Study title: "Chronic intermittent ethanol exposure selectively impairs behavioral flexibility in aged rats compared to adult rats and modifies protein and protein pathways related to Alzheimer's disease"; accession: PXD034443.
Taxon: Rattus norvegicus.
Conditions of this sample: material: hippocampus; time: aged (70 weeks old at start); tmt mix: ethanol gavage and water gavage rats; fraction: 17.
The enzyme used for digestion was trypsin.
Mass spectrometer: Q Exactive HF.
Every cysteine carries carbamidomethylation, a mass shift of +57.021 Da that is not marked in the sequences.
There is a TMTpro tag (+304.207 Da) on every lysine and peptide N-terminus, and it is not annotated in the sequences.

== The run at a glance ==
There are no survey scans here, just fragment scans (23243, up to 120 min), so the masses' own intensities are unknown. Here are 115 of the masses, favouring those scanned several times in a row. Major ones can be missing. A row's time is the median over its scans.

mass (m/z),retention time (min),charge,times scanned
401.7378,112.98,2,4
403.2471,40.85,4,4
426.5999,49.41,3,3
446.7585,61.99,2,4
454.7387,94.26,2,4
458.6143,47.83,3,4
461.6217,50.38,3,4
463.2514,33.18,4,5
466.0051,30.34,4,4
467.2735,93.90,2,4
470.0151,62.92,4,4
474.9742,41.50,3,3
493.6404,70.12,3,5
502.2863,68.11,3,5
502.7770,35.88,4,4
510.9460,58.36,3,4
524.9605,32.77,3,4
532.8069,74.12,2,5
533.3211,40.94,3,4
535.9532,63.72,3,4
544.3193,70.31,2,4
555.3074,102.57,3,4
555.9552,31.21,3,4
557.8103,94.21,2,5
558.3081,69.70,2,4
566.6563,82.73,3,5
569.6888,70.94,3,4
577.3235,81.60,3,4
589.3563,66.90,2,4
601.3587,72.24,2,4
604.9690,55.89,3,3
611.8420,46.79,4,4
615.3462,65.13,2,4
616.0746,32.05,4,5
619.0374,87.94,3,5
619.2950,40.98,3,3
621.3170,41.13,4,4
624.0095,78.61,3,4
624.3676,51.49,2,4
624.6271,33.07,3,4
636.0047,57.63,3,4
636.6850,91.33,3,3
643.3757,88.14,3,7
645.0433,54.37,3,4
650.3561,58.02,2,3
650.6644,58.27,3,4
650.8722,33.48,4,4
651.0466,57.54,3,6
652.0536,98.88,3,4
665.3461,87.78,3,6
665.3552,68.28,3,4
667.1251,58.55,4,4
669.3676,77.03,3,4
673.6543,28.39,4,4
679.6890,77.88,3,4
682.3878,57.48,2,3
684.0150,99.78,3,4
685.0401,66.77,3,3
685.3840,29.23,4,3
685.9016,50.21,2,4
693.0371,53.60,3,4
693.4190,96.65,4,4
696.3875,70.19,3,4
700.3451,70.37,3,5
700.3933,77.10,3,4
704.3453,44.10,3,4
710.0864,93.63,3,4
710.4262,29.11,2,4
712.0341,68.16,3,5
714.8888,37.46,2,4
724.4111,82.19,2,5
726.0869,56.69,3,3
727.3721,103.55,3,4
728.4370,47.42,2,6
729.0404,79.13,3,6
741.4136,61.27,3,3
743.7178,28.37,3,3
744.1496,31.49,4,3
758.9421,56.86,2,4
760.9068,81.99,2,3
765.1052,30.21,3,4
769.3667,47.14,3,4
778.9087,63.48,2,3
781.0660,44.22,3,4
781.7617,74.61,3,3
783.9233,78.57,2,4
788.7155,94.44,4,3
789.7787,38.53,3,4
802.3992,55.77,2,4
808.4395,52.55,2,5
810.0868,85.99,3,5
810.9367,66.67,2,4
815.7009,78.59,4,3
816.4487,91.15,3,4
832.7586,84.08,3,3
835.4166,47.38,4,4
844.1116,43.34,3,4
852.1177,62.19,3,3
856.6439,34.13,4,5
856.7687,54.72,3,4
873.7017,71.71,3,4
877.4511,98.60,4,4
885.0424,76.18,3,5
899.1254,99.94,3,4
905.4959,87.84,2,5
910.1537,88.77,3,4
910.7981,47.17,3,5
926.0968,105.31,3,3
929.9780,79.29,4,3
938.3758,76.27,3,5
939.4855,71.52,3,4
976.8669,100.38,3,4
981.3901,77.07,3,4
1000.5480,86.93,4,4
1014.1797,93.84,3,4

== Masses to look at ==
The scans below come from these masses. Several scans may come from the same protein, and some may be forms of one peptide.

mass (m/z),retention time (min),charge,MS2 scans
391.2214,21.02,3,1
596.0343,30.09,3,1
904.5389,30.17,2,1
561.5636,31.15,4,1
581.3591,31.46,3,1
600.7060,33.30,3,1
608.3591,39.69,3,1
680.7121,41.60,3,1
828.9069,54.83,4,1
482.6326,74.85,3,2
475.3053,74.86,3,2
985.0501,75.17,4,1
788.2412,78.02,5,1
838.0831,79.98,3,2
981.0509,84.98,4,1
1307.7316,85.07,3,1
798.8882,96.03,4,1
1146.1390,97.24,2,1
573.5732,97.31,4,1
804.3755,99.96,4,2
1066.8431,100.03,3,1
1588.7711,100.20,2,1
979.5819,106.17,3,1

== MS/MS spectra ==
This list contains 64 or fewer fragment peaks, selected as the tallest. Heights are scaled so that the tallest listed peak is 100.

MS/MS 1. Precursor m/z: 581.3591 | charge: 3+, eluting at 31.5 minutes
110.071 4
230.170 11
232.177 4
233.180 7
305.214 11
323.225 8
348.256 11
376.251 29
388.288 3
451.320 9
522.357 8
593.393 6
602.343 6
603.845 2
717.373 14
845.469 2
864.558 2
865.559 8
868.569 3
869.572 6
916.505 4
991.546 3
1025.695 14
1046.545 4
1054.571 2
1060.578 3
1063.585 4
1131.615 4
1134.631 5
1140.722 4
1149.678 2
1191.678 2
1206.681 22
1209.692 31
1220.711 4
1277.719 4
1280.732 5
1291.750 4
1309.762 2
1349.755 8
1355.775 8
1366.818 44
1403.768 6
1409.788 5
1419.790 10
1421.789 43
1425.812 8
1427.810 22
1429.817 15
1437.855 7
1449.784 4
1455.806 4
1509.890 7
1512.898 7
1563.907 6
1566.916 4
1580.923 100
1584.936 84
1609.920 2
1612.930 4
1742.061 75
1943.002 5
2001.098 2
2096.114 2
Best hit: APEDKAAK (99%)
Protein: Neurofilament heavy polypeptide (Nefh, P16884)
Peak identities: 305.214 (whole tag); 348.256 (a1); 376.251 (b1); 451.320 (y1); 522.357 (y2); 593.393 (y3); 602.343 (b3); 717.373 (b4); 845.469 (int(PEDKA)); 916.505 (int(PEDKAA)); 1025.695 (y4); 1140.722 (y5); 1149.678 (b5); 1220.711 (b6); 1291.750 (b7); 1366.818 (y7); 1742.061 (p)

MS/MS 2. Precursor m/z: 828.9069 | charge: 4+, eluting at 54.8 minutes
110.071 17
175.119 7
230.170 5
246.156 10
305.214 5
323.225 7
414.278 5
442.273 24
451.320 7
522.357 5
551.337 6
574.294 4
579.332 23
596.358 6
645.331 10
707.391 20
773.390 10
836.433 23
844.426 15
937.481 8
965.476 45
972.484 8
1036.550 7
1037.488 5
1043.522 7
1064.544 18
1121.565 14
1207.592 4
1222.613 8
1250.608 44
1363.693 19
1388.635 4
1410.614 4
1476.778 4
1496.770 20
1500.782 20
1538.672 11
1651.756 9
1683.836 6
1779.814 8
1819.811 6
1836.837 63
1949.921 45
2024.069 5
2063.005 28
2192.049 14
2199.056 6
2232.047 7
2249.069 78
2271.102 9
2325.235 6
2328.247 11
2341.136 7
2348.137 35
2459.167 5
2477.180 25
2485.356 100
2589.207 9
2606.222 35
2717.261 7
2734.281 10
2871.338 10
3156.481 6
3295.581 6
Best hit: unidentified

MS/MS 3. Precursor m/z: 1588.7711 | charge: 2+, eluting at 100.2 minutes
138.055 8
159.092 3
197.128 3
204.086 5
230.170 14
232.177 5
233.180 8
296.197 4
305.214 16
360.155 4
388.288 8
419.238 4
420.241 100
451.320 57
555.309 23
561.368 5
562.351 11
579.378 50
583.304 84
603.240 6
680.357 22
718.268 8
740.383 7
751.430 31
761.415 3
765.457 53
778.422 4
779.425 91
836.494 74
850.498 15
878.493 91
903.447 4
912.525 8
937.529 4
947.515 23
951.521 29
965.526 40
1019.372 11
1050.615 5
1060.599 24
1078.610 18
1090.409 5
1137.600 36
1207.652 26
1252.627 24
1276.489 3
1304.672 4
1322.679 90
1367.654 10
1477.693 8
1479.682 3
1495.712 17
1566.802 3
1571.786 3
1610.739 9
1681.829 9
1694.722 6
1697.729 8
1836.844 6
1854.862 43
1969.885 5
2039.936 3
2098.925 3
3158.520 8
Best hit: DYPVVSIEDPFDQDDWDAWQK (99%)
Protein: Alpha-enolase (Eno1, P04764)
Peak identities: 159.092 (imm(W)); 197.128 (int(PV)); 296.197 (int(PVV)); 305.214 (whole tag); 360.155 (int(DPF)); 420.241 (b1); 451.320 (y1); 555.309 (a2); 561.368 (y2-H2O); 562.351 (y2-NH3); 579.378 (y2); 583.304 (b2); 603.240 (int(PFDQD)); 680.357 (b3); 718.268 (int(PFDQDD)); 751.430 (a4); 761.415 (b4-H2O); 765.457 (y3); 779.425 (b4); 836.494 (y4); 850.498 (a5); 878.493 (b5); 937.529 (a6); 947.515 (b6-H2O); 951.521 (y5); 965.526 (b6); 1050.615 (a7); 1060.599 (b7-H2O); 1078.610 (b7); 1137.600 (y6); 1207.652 (b8); 1252.627 (y7); 1304.672 (b9-H2O); 1322.679 (b9); 1367.654 (y8); 1477.693 (y9-H2O); 1495.712 (y9); 1566.802 (b11); 1610.739 (y10); 1681.829 (b12); 1836.844 (y12-H2O); 1854.862 (y12); 1969.885 (y13); 2039.936 (b15); 2098.925 (y14)

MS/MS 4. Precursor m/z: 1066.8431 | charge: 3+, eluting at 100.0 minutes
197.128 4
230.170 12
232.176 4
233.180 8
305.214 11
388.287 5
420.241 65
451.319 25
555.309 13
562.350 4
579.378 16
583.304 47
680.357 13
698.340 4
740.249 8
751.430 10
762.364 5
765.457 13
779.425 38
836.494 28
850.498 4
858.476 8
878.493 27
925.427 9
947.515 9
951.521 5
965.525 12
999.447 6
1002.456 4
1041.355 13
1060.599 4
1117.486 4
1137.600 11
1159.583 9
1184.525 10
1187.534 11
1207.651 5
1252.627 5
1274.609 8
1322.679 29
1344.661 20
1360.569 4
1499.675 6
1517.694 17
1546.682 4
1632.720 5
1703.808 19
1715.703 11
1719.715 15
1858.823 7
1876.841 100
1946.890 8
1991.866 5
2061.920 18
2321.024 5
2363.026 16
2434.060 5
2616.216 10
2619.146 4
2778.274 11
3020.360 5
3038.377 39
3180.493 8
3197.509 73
Compared with scan 3, this peptide measures about 21.98 Da heavier. Recurring here: that scan's b9, y1, y2, y3, y4, y5, y6 and y7. Shifted by that mass: scan 3's b12 to 1703.808, b15 to 2061.920, y10 to 1632.720, y12 to 1876.841, y13 to 1991.866.
Best hit: DYPVVSIEDPFDQDDWDAWQK, carrying a sodium ion in place of a proton (+21.982 Da) at an undetermined site (90%)
Protein: Alpha-enolase (Eno1, P04764)
Peak identities: 197.128 (int(PV)); 305.214 (whole tag); 420.241 (b1); 451.319 (y1); 555.309 (a2); 562.350 (y2-NH3); 579.378 (y2); 583.304 (b2); 680.357 (b3); 740.249 (int(PFD(na)QDD)); 751.430 (a4); 765.457 (y3); 779.425 (b4); 836.494 (y4); 850.498 (a5); 878.493 (b5); 947.515 (b6-H2O); 951.521 (y5); 965.525 (b6); 1060.599 (b7-H2O); 1137.600 (y6); 1207.651 (b8); 1252.627 (y7); 1322.679 (b9); 1632.720 (y10); 1703.808 (b12); 1858.823 (y12-H2O); 1876.841 (y12); 1946.890 (b14); 1991.866 (y13); 2061.920 (b15); 2321.024 (y16); 2363.026 (b17); 2434.060 (b18); 2616.216 (y19)

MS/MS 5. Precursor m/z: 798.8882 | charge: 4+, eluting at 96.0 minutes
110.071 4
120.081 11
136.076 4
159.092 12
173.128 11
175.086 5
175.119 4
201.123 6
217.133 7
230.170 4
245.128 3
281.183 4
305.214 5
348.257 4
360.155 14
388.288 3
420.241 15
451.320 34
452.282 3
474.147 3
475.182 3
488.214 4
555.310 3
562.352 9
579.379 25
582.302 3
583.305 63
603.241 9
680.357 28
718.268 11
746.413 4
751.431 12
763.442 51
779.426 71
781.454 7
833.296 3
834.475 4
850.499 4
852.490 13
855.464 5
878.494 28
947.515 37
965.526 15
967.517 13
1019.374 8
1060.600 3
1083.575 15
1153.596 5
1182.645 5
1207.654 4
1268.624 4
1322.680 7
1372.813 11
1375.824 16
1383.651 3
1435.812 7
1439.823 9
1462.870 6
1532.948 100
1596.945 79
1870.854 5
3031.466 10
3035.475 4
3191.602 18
Against scan 3, this peptide measures about 16.00 Da heavier. The peaks in common include scan 3's b3, b4, b5, b6, b8, b9, y1 and y2. Shifted by that mass: scan 3's y3 to 781.454, y4 to 852.490, y5 to 967.517, y6 to 1153.596, y7 to 1268.624.
Best hit: DYPVVSIEDPFDQDDWDAW(ox)QK (90%)
Protein: Alpha-enolase (Eno1, P04764)
Peak identities: 120.081 (imm(F)); 136.076 (imm(Y)); 159.092 (imm(W)); 173.128 (int(SI-CO)); 201.123 (int(SI)); 217.133 (int(PF-CO)); 245.128 (int(PF)); 305.214 (whole tag); 360.155 (int(DPF)); 420.241 (b1); 451.320 (y1); 474.147 (int(DQDD)); 475.182 (int(DPFD)); 488.214 (int(PFDQ)); 555.310 (a2); 562.352 (y2-NH3); 579.379 (y2); 583.305 (b2); 603.241 (int(PFDQD)); 680.357 (b3); 718.268 (int(PFDQDD)); 751.431 (a4); 763.442 (y3-H2O); 779.426 (b4); 781.454 (y3); 834.475 (y4-H2O); 850.499 (a5); 852.490 (y4); 878.494 (b5); 947.515 (b6-H2O); 965.526 (b6); 967.517 (y5); 1060.600 (b7-H2O); 1153.596 (y6); 1207.654 (b8); 1268.624 (y7); 1322.680 (b9); 1383.651 (y8); 1870.854 (y12)

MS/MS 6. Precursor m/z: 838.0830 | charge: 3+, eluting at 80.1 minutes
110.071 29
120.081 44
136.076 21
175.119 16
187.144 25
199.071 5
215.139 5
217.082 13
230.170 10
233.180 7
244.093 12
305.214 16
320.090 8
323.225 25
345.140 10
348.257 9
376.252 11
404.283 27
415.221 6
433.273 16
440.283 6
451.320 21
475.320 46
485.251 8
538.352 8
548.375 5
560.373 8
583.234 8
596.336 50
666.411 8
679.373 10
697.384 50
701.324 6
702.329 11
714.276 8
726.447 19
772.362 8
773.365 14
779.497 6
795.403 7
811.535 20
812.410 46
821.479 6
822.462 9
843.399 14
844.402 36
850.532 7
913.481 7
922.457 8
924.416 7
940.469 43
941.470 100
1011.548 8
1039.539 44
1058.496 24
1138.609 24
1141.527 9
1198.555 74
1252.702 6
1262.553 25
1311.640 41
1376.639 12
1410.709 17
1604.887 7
Best hit: AGYTDQVVIGM(ox)DVAASEFYR (99%)
Protein: Alpha-enolase (Eno1, P04764)
Peak identities: 120.081 (imm(F)); 136.076 (imm(Y)); 175.119 (y1); 305.214 (whole tag); 320.090 (int(GM(ox)D)); 345.140 (int(TDQ)); 348.257 (a1); 376.252 (b1); 433.273 (b2); 485.251 (y3); 596.336 (b3); 679.373 (b4-H2O); 697.384 (b4); 701.324 (y5); 772.362 (y6); 812.410 (b5); 843.399 (y7); 922.457 (b6-H2O); 940.469 (b6); 1011.548 (a7); 1039.539 (b7); 1138.609 (b8)

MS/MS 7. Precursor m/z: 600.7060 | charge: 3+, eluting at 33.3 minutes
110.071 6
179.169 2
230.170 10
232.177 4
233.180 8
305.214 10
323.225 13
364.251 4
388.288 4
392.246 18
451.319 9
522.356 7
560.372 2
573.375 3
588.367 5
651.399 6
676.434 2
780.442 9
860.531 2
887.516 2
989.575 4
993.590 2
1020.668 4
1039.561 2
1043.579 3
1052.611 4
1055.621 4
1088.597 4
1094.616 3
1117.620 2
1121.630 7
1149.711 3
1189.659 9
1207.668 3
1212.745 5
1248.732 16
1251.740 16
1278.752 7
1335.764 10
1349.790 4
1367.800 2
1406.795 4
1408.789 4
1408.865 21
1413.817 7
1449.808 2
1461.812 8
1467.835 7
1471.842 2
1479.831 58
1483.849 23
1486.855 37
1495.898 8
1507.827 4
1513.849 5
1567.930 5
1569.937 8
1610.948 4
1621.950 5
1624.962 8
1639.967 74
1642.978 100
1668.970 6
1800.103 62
Best hit: SPVKEEAK (90%)
Protein: Neurofilament heavy polypeptide (Nefh, P16884)
Peak identities: 305.214 (whole tag); 364.251 (a1); 392.246 (b1); 451.319 (y1); 522.356 (y2); 560.372 (a3); 588.367 (b3); 651.399 (y3); 780.442 (y4); 1020.668 (b4); 1149.711 (b5); 1212.745 (y5); 1278.752 (b6); 1349.790 (b7); 1408.865 (y7); 1800.103 (p)

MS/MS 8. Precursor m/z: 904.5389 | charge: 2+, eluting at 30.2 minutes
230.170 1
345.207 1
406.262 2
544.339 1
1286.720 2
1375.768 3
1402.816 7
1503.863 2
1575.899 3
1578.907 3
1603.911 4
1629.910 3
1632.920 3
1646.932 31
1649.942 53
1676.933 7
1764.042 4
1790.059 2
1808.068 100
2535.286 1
Best hit: TPAKEEAK + a sodium ion in place of a proton (+21.982 Da) (site open) (40%)
Protein: Neurofilament heavy polypeptide (Nefh, P16884), if the peptide is right
Peak identities: 406.262 (b1); 1286.720 (b6); 1402.816 (y7); 1808.068 (p)

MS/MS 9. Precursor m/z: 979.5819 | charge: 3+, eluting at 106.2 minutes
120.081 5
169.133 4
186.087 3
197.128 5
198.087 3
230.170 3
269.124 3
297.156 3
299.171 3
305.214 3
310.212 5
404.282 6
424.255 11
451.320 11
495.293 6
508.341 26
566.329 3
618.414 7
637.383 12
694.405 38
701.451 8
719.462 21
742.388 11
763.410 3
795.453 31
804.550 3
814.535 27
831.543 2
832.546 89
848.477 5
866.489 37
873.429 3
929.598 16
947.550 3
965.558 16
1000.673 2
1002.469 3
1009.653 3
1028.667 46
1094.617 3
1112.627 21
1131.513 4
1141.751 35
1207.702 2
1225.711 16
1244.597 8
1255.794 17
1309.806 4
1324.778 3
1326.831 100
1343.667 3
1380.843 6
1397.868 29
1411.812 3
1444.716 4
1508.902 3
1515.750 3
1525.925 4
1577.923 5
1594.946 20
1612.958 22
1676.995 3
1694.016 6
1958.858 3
Best hit: VTLTLPVLNAAQSVIFVATGEGK (99%)
Protein: 6-phosphogluconolactonase (Pgls, P85971)
Peak identities: 120.081 (imm(F)); 169.133 (int(PV-CO)); 186.087 (int(NA)); 197.128 (int(PV)); 299.171 (int(LNA)); 305.214 (whole tag); 310.212 (int(LPV)); 404.282 (b1); 424.255 (int(PVLN)); 451.320 (y1); 495.293 (int(PVLNA)); 508.341 (y2); 566.329 (int(PVLNAA)); 618.414 (b3); 637.383 (y3); 694.405 (y4); 701.451 (b4-H2O); 719.462 (b4); 795.453 (y5); 804.550 (a5); 814.535 (b5-H2O); 832.546 (b5); 848.477 (y6-H2O); 866.489 (y6); 929.598 (b6); 947.550 (y7-H2O); 965.558 (y7); 1000.673 (a7); 1028.667 (b7); 1094.617 (y8-H2O); 1112.627 (y8); 1141.751 (b8); 1207.702 (y9-H2O); 1225.711 (y9); 1255.794 (b9); 1309.806 (b10-NH3); 1324.778 (y10); 1326.831 (b10); 1380.843 (b11-NH3); 1397.868 (b11); 1411.812 (y11); 1508.902 (b12-NH3); 1525.925 (b12); 1594.946 (b13-H2O); 1612.958 (b13); 1694.016 (b14-H2O)

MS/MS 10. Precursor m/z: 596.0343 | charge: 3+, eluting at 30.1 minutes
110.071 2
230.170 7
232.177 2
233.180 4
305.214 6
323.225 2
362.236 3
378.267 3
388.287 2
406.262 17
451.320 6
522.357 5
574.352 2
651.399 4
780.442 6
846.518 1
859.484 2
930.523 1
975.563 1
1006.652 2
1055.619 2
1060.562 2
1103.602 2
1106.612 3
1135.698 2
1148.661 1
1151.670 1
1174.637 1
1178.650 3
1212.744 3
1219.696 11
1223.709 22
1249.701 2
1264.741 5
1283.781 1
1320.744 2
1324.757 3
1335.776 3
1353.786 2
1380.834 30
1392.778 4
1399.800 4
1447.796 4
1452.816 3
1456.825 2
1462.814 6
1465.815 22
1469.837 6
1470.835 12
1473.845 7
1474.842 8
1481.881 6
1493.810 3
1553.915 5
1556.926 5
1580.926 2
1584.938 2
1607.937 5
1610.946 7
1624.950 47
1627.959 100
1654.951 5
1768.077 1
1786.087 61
Best hit: TPAKEEAK (99%)
Protein: Neurofilament heavy polypeptide (Nefh, P16884)
Peak identities: 305.214 (whole tag); 378.267 (a1); 406.262 (b1); 451.320 (y1); 522.357 (y2); 574.352 (b3); 651.399 (y3); 780.442 (y4); 1006.652 (b4); 1135.698 (b5); 1212.744 (y5); 1264.741 (b6); 1283.781 (y6); 1335.776 (b7); 1380.834 (y7); 1786.087 (p)

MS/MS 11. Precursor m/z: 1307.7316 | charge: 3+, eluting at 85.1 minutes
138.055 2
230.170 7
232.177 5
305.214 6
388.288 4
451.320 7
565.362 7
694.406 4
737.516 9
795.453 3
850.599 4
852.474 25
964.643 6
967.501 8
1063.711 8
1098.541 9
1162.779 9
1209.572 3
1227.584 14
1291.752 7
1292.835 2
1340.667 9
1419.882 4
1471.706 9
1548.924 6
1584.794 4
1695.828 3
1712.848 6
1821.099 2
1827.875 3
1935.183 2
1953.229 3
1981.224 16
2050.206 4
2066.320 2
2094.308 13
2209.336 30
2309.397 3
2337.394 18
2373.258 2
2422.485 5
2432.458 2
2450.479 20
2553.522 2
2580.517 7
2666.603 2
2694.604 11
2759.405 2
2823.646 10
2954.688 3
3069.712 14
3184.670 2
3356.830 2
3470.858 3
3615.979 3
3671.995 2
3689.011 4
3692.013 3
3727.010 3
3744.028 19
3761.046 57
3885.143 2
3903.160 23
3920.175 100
Best hit: KLNVVEQEKIDQLMIEMDGTENK (99%)
Protein: Alpha-enolase (Eno1, P04764)
Peak identities: 305.214 (whole tag); 451.320 (y1); 565.362 (y2); 694.406 (y3); 737.516 (b1); 795.453 (y4); 850.599 (b2); 852.474 (y5); 964.643 (b3); 967.501 (y6); 1063.711 (b4); 1098.541 (y7); 1162.779 (b5); 1209.572 (y8-H2O); 1227.584 (y8); 1340.667 (y9); 1419.882 (b7); 1471.706 (y10); 1548.924 (b8); 1584.794 (y11); 1695.828 (y12-NH3); 1712.848 (y12); 1827.875 (y13); 1953.229 (a9); 1981.224 (b9); 2066.320 (a10); 2094.308 (b10); 2209.336 (b11); 2309.397 (a12); 2337.394 (b12); 2373.258 (y15); 2422.485 (a13); 2432.458 (b13-H2O); 2450.479 (b13); 2666.603 (a15); 2694.604 (b15); 2759.405 (y18); 2823.646 (b16); 2954.688 (b17); 3069.712 (b18); 3184.670 (y22); 3356.830 (b21); 3470.858 (b22)

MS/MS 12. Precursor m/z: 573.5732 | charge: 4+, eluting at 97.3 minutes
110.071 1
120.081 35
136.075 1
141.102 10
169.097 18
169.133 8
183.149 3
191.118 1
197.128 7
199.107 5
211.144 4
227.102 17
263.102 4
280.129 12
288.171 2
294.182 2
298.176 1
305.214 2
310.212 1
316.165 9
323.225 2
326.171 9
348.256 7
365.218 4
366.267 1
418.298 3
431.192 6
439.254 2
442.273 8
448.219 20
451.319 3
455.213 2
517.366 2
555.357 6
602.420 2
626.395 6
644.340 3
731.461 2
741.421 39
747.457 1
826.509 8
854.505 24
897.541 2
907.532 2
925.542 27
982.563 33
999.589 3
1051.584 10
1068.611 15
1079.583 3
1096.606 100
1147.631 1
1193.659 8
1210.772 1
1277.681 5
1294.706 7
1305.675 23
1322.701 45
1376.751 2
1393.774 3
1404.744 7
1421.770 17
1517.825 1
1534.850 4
Best hit: HIADLAGNPEVILPVPAFN (99%)
Protein: Alpha-enolase (Eno1, P04764)
Peak identities: 110.071 (imm(H)); 120.081 (imm(F)); 141.102 (int(PA-CO)); 169.097 (int(PA)); 169.133 (int(PV-CO)); 183.149 (int(LP-CO)); 197.128 (int(PV)); 199.107 (int(PE-CO)); 211.144 (int(LP)); 227.102 (int(PE)); 263.102 (y2-NH3); 280.129 (y2); 294.182 (int(PVP)); 305.214 (whole tag); 310.212 (int(LPV)); 316.165 (int(PAF)); 326.171 (int(PEV)); 365.218 (int(PVPA)); 431.192 (y4-NH3); 439.254 (int(PEVI)); 442.273 (b1); 448.219 (y4); 555.357 (b2); 626.395 (b3); 644.340 (y6); 741.421 (b4); 826.509 (a5); 854.505 (b5); 897.541 (a6); 907.532 (b6-H2O); 925.542 (b6); 982.563 (b7); 1068.611 (a8); 1079.583 (b8-NH3); 1096.606 (b8); 1193.659 (b9); 1294.706 (a10); 1305.675 (b10-NH3); 1322.701 (b10); 1393.774 (a11); 1404.744 (b11-NH3); 1421.770 (b11); 1517.825 (b12-NH3); 1534.850 (b12)

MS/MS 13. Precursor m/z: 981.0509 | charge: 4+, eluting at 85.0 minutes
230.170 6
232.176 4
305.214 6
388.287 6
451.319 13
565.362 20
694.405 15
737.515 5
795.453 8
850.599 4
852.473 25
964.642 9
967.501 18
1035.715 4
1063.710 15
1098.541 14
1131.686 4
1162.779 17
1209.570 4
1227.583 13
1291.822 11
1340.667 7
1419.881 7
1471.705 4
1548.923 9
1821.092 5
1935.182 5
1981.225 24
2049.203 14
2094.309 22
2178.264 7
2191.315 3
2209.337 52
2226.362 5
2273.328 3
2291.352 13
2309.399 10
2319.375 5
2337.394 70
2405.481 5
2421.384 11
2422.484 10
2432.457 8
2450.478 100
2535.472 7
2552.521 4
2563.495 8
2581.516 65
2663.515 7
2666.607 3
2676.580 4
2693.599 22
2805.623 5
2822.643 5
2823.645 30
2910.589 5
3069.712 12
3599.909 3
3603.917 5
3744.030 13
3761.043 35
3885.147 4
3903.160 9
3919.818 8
Same neutral mass as scan 11, at another charge and at about the same time. Shared peaks include scan 11's y3, y4, y5, y6, y7, y8, y9 and y10.
Best hit: KLNVVEQEKIDQLMIEMDGTENK (99%)
Protein: Alpha-enolase (Eno1, P04764)
Peak identities: 305.214 (whole tag); 451.319 (y1); 565.362 (y2); 694.405 (y3); 737.515 (b1); 795.453 (y4); 850.599 (b2); 852.473 (y5); 964.642 (b3); 967.501 (y6); 1035.715 (a4); 1063.710 (b4); 1098.541 (y7); 1162.779 (b5); 1209.570 (y8-H2O); 1227.583 (y8); 1291.822 (b6); 1340.667 (y9); 1419.881 (b7); 1471.705 (y10); 1548.923 (b8); 1981.225 (b9); 2094.309 (b10); 2191.315 (b11-H2O); 2209.337 (b11); 2309.399 (a12); 2319.375 (b12-H2O); 2337.394 (b12); 2422.484 (a13); 2432.457 (b13-H2O); 2450.478 (b13); 2563.495 (b14-H2O); 2581.516 (b14); 2676.580 (b15-H2O); 2805.623 (b16-H2O); 2823.645 (b16); 3069.712 (b18)

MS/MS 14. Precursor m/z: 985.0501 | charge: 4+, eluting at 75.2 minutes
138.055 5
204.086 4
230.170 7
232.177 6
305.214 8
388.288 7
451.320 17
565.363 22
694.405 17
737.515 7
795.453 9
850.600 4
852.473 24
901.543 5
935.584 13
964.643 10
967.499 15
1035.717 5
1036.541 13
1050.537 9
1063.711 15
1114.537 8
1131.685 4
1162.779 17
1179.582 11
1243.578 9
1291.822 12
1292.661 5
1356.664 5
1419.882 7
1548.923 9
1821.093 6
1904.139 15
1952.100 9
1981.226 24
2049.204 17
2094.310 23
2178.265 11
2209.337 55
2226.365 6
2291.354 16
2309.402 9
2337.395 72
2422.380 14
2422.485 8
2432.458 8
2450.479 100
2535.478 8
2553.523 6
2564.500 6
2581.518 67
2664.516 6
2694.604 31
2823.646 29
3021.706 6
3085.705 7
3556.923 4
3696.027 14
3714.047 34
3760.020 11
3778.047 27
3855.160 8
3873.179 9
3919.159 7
Against scan 13, the neutral mass is about 16.00 Da heavier. Recurring here: scan 13's b14, b16, y1, y2, y3, y4, y5 and y6. Shifted by that mass: that scan's b18 to 3085.705, y7 to 1114.537, y8 to 1243.578, y9 to 1356.664.
Best hit: KLNVVEQEKIDQLMIEM(ox)DGTENK (99%)
Protein: Alpha-enolase (Eno1, P04764)
Peak identities: 305.214 (whole tag); 451.320 (y1); 565.363 (y2); 694.405 (y3); 737.515 (b1); 795.453 (y4); 850.600 (b2); 852.473 (y5); 964.643 (b3); 967.499 (y6); 1035.717 (a4); 1050.537 (y7-CH4SO); 1063.711 (b4); 1114.537 (y7); 1162.779 (b5); 1179.582 (y8-CH4SO); 1243.578 (y8); 1291.822 (b6); 1292.661 (y9-CH4SO); 1356.664 (y9); 1419.882 (b7); 1548.923 (b8); 1981.226 (b9); 2094.310 (b10); 2209.337 (b11); 2309.402 (a12); 2337.395 (b12); 2422.485 (a13); 2432.458 (b13-H2O); 2450.479 (b13); 2553.523 (a14); 2564.500 (b14-NH3); 2581.518 (b14); 2694.604 (b15); 2823.646 (b16); 3021.706 (b18-CH4SO); 3085.705 (b18)

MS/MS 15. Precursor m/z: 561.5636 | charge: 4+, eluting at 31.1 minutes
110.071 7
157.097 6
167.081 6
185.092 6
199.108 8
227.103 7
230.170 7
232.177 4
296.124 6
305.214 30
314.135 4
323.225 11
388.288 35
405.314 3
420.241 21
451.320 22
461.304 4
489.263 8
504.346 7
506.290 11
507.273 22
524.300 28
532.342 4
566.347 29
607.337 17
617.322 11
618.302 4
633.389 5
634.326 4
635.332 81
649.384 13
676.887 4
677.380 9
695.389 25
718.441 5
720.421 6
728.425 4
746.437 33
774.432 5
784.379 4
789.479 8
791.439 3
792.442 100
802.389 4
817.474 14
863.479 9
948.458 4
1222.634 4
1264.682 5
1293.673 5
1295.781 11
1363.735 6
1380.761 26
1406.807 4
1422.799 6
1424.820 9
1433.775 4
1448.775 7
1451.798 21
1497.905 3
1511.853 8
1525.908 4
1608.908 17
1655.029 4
Best hit: DSQPSEKAPEDK (99%)
Protein: Neurofilament heavy polypeptide (Nefh, P16884)
Peak identities: 157.097 (int(PS-CO)); 167.081 (int(PS-H2O)); 185.092 (int(PS)); 199.108 (int(PE-CO)); 227.103 (int(PE)); 296.124 (int(PSE-H2O)); 305.214 (whole tag); 314.135 (int(PSE)); 420.241 (b1); 451.320 (y1); 489.263 (b2-H2O); 504.346 (int(KA)); 507.273 (b2); 566.347 (y2); 607.337 (a3); 617.322 (b3-H2O); 618.302 (b3-NH3); 633.389 (int(EKA)); 635.332 (b3); 649.384 (int(SEK)); 677.380 (y3-H2O); 695.389 (y3); 720.421 (int(SEKA)); 746.437 (int(PSEK)); 774.432 (y4-H2O); 792.442 (y4); 802.389 (b5-NH3); 817.474 (int(PSEKA)); 863.479 (y5); 948.458 (b6); 1295.781 (y6); 1363.735 (b7-NH3); 1380.761 (b7); 1406.807 (y7-H2O); 1424.820 (y7); 1433.775 (b8-H2O); 1451.798 (b8); 1511.853 (y8); 1608.908 (y9)

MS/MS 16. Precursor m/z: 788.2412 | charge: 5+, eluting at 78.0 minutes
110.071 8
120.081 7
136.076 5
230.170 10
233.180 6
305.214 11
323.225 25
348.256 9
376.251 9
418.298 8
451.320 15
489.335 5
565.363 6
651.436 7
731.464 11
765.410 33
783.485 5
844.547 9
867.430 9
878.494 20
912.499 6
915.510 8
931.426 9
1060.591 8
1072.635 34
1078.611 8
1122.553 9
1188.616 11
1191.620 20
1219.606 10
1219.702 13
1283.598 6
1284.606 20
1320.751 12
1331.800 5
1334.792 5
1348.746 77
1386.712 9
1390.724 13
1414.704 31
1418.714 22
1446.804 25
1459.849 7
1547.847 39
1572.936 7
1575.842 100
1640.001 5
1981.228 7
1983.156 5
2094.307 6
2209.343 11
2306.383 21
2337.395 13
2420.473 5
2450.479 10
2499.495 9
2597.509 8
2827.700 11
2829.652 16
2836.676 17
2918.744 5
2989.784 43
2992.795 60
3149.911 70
Best hit: KLNVVEQEKIDQLMIEM(ox)DGTENK (50%); KLNVVEQEKIDQLM(ox)IEMDGTENK (40%)
The fragments leave the site open.
Protein: Alpha-enolase (Eno1, P04764)
Peak identities (top candidate): 305.214 (whole tag); 451.320 (y1); 565.363 (y2); 1981.228 (b9); 2094.307 (b10); 2209.343 (b11); 2337.395 (b12); 2450.479 (b13)

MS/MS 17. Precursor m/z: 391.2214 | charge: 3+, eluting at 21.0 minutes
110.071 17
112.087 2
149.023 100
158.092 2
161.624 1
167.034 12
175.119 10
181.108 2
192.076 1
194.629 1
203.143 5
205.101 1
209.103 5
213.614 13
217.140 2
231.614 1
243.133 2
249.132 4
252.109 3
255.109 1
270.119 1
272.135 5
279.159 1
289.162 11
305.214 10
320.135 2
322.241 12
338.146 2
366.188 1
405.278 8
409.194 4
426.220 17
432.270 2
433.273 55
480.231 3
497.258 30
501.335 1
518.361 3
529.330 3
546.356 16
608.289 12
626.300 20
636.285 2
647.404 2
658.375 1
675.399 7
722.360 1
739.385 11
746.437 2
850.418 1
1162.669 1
Best hit: QLEAHNR (99%)
Protein: Neurofilament heavy polypeptide (Nefh, P16884)
Peak identities: 110.071 (imm(H)); 112.087 (imm(R-NH3)); 158.092 (y1-NH3); 175.119 (y1); 181.108 (int(AH-CO)); 205.101 (y3-NH3^2); 209.103 (int(AH)); 213.614 (y3^2); 243.133 (int(LE)); 249.132 (y4^2); 252.109 (int(HN)); 272.135 (y2-NH3); 289.162 (y2); 305.214 (whole tag); 320.135 (int(EAH-H2O)); 338.146 (int(EAH)); 405.278 (a1); 409.194 (y3-NH3); 426.220 (y3); 433.273 (b1); 480.231 (y4-NH3); 497.258 (y4); 518.361 (a2); 529.330 (b2-NH3); 546.356 (b2); 608.289 (y5-H2O); 626.300 (y5); 647.404 (a3); 658.375 (b3-NH3); 675.399 (b3); 722.360 (y6-NH3); 739.385 (y6); 746.437 (b4)

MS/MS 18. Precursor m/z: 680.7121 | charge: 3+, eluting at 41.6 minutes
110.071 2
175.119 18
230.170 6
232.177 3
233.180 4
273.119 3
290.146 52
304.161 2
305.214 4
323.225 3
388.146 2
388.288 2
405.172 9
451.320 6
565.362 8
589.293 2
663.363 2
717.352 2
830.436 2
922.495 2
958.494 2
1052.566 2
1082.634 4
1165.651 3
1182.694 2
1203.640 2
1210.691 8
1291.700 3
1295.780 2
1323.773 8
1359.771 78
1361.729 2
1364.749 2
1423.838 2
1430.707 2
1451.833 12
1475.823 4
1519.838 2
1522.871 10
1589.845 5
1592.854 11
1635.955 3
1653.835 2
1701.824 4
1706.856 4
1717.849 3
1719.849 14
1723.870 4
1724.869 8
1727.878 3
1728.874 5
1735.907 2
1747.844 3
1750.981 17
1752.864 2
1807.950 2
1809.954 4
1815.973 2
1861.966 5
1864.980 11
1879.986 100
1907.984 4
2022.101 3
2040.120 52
Best hit: SEKEQLQALN(deam)DR (99%)
Protein: Neurofilament heavy polypeptide (Nefh, P16884)
Peak identities: 175.119 (y1); 273.119 (y2-NH3); 290.146 (y2); 305.214 (whole tag); 388.146 (y3-NH3); 405.172 (y3); 589.293 (y5); 717.352 (y6); 830.436 (y7); 958.494 (y8); 1082.634 (b4); 1182.694 (a5); 1210.691 (b5); 1295.780 (a6); 1323.773 (b6); 1423.838 (a7); 1451.833 (b7); 1519.838 (y10); 1522.871 (b8); 1635.955 (b9); 1750.981 (b10); 2040.120 (p)

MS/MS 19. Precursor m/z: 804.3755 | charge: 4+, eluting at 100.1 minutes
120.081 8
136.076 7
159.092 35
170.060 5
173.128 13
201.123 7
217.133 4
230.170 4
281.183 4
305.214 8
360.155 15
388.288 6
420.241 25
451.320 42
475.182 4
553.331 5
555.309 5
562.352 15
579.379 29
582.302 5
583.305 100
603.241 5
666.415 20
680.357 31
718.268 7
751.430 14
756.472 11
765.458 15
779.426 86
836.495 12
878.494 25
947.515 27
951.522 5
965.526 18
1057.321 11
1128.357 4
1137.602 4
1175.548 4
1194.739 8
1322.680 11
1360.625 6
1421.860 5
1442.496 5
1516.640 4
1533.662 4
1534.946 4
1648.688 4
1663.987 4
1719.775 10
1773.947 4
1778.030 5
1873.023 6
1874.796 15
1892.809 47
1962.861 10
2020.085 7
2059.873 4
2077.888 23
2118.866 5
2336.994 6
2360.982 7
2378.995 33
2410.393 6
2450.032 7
Relative to scan 3, this peptide measures about 37.95 Da heavier. Recurring here: that scan's b6, b9, y1, y2, y3, y4, y5 and y6. Moved by the same mass: scan 3's b12 to 1719.775, b15 to 2077.888, y10 to 1648.688, y12 to 1892.809.
Best hit: DYPVVSIEDPFDQDDWDAWQK, carrying a calcium ion in place of two protons (+37.947 Da) at an undetermined site (90%)
Protein: Alpha-enolase (Eno1, P04764)
Peak identities: 120.081 (imm(F)); 136.076 (imm(Y)); 159.092 (imm(W)); 173.128 (int(SI-CO)); 201.123 (int(SI)); 305.214 (whole tag); 360.155 (int(DPF)); 420.241 (b1); 451.320 (y1); 555.309 (a2); 562.352 (y2-NH3); 579.379 (y2); 583.305 (b2); 680.357 (b3); 751.430 (a4); 765.458 (y3); 779.426 (b4); 836.495 (y4); 878.494 (b5); 947.515 (b6-H2O); 951.522 (y5); 965.526 (b6); 1137.602 (y6); 1322.680 (b9); 1648.688 (y10); 1719.775 (b12); 1874.796 (y12-H2O); 1892.809 (y12); 1962.861 (b14); 2059.873 (b15-H2O); 2077.888 (b15); 2118.866 (y14-H2O); 2336.994 (y16); 2360.982 (b17-H2O); 2378.995 (b17); 2450.032 (b18)

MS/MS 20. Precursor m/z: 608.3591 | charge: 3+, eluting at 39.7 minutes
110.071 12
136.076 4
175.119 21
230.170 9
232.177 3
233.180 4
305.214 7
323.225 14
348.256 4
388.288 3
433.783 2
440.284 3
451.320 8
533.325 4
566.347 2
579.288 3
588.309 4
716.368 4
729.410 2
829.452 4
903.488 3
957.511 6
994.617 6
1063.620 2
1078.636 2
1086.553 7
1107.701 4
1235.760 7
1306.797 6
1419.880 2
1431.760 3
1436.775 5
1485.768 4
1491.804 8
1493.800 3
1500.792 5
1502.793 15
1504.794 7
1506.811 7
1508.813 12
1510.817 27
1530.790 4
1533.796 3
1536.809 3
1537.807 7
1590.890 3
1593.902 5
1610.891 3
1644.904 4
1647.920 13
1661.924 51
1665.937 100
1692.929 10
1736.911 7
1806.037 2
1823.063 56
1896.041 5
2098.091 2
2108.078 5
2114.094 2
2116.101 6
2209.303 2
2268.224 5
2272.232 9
Best hit: KEQLQALNDR (90%)
Protein: Neurofilament heavy polypeptide (Nefh, P16884)
Peak identities: 175.119 (y1); 305.214 (whole tag); 433.783 (b2^2); 588.309 (y5); 716.368 (y6); 829.452 (y7); 957.511 (y8); 994.617 (b3); 1086.553 (y9); 1107.701 (b4); 1235.760 (b5); 1306.797 (b6); 1419.880 (b7); 1823.063 (p)

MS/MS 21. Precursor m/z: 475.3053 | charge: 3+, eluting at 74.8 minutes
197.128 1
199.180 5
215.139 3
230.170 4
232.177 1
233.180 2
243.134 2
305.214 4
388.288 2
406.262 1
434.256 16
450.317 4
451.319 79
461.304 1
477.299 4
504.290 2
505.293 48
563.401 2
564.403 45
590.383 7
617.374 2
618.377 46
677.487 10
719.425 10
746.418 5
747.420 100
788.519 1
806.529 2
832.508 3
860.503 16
Best hit: EALELLK (45%); EALELIK (30%); EAIEILK (20%)
The I/L forms fit the peaks equally well.
Protein: Alpha-enolase (Eno1, P04764) (or a close relative)
Peak identities (top candidate): 215.139 (int(LE-CO)); 243.134 (int(LE)); 305.214 (whole tag); 406.262 (a1); 434.256 (b1); 451.319 (y1); 477.299 (a2); 505.293 (b2); 564.403 (y2); 590.383 (a3); 618.377 (b3); 677.487 (y3); 719.425 (a4); 747.420 (b4); 788.519 (y4-H2O); 806.529 (y4); 832.508 (a5); 860.503 (b5)

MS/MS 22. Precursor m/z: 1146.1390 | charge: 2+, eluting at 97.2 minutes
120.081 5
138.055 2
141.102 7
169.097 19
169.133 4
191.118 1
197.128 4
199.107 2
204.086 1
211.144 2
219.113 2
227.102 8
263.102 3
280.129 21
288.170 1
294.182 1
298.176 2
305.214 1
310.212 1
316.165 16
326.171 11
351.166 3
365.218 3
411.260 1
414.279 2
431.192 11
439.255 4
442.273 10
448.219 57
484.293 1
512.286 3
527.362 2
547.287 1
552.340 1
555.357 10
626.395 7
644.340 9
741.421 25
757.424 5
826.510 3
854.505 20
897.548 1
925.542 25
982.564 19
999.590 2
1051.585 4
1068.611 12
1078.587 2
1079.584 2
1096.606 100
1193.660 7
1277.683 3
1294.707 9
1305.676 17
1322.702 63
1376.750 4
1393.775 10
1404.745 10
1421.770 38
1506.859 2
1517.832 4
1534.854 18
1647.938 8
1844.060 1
Same neutral mass as scan 12, in a different charge state and at about the same time. Recurring here: scan 12's b8, b9, b10, b11, b12, y2, y4 and y6.
Best hit: HIADLAGNPEVILPVPAFN (99%)
Protein: Alpha-enolase (Eno1, P04764)
Peak identities: 120.081 (imm(F)); 141.102 (int(PA-CO)); 169.097 (int(PA)); 169.133 (int(PV-CO)); 191.118 (int(AF-CO)); 197.128 (int(PV)); 199.107 (int(PE-CO)); 211.144 (int(LP)); 219.113 (int(AF)); 227.102 (int(PE)); 263.102 (y2-NH3); 280.129 (y2); 294.182 (int(PVP)); 305.214 (whole tag); 310.212 (int(LPV)); 316.165 (int(PAF)); 326.171 (int(PEV)); 351.166 (y3); 365.218 (int(PVPA)); 414.279 (a1); 431.192 (y4-NH3); 439.255 (int(PEVI)); 442.273 (b1); 448.219 (y4); 512.286 (int(PVPAF)); 527.362 (a2); 547.287 (y5); 552.340 (int(PEVIL)); 555.357 (b2); 626.395 (b3); 644.340 (y6); 741.421 (b4); 757.424 (y7); 826.510 (a5); 854.505 (b5); 897.548 (a6); 925.542 (b6); 982.564 (b7); 1068.611 (a8); 1078.587 (b8-H2O); 1079.584 (b8-NH3); 1096.606 (b8); 1193.660 (b9); 1294.707 (a10); 1305.676 (b10-NH3); 1322.702 (b10); 1393.775 (a11); 1404.745 (b11-NH3); 1421.770 (b11); 1506.859 (a12); 1517.832 (b12-NH3); 1534.854 (b12); 1647.938 (b13); 1844.060 (b15)

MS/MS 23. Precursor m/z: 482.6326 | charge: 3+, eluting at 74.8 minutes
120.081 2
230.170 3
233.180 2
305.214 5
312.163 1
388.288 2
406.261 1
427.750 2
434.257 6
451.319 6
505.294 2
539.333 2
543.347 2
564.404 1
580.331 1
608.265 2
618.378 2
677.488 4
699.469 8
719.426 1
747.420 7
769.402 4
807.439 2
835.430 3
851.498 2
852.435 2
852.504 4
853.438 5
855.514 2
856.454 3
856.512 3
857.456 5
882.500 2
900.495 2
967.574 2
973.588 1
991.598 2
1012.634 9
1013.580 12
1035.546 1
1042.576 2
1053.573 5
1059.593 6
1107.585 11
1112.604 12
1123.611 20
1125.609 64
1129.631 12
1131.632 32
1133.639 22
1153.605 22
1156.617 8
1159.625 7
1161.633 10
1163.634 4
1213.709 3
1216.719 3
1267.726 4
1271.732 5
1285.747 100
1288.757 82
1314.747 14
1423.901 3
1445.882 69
Best hit: EALELLK, carrying a sodium ion in place of a proton (+21.982 Da) at an undetermined site (35%)
Protein: Alpha-enolase (Eno1, P04764) (or a close relative), if the peptide is right
Peak identities: 305.214 (whole tag); 406.261 (a1); 434.257 (b1); 451.319 (y1); 505.294 (b2); 564.404 (y2); 618.378 (b3); 677.488 (y3); 769.402 (b4); 1012.634 (y6); 1445.882 (p)

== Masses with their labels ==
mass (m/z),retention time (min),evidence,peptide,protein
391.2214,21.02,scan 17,QLEAHNR,Nefh
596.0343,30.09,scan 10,TPAKEEAK,Nefh
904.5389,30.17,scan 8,TPAKEEAK with a sodium ion in place of a proton (+21.982 Da) (unlocalised) (only a guess),"Nefh, if the peptide is right"
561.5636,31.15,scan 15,DSQPSEKAPEDK,Nefh
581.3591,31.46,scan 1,APEDKAAK,Nefh
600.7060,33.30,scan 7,SPVKEEAK,Nefh
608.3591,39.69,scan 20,KEQLQALNDR,Nefh
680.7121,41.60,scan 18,SEKEQLQALN(deam)DR,Nefh
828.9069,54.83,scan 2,no label,-
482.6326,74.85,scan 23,EALELLK with a sodium ion in place of a proton (+21.982 Da); the site is not settled (only a guess),"Eno1 (or a close relative), if the peptide is right"
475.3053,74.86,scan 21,EALELLK (I or L uncertain),Eno1 (or a close relative)
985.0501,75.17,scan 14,KLNVVEQEKIDQLMIEM(ox)DGTENK,Eno1
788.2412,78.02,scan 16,KLNVVEQEKIDQLMIEM(ox)DGTENK (site uncertain),Eno1
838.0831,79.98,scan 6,AGYTDQVVIGM(ox)DVAASEFYR,Eno1
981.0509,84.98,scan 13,KLNVVEQEKIDQLMIEMDGTENK,Eno1
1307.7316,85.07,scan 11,KLNVVEQEKIDQLMIEMDGTENK,Eno1
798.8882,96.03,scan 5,DYPVVSIEDPFDQDDWDAW(ox)QK,Eno1
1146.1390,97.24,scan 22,HIADLAGNPEVILPVPAFN,Eno1
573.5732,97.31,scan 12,HIADLAGNPEVILPVPAFN,Eno1
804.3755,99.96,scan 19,"DYPVVSIEDPFDQDDWDAWQK, carrying a calcium ion in place of two protons (+37.947 Da) at an undetermined site",Eno1
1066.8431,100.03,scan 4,DYPVVSIEDPFDQDDWDAWQK + a sodium ion in place of a proton (+21.982 Da) (site open),Eno1
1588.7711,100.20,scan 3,DYPVVSIEDPFDQDDWDAWQK,Eno1
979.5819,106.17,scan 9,VTLTLPVLNAAQSVIFVATGEGK,Pgls

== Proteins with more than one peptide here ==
- Scans 1, 7, 10, 15, 17, 18 and 20: 7 peptides of Neurofilament heavy polypeptide (Nefh, P16884). These scans cover residues 93-104, 114-120, 508-515, 832-839 and 1055-1069 of its 1072 residues. Scan 8 may belong here too.
- Scans 3, 4, 5, 6, 11, 12, 13, 14, 16, 19, 21 and 22: 5 peptides of Alpha-enolase (Eno1, P04764). These scans cover residues 81-103, 133-151, 222-228, 234-253 and 286-306 of its 434 residues. 1 of the peptides could also come from a close relative. Scan 23 may belong here too.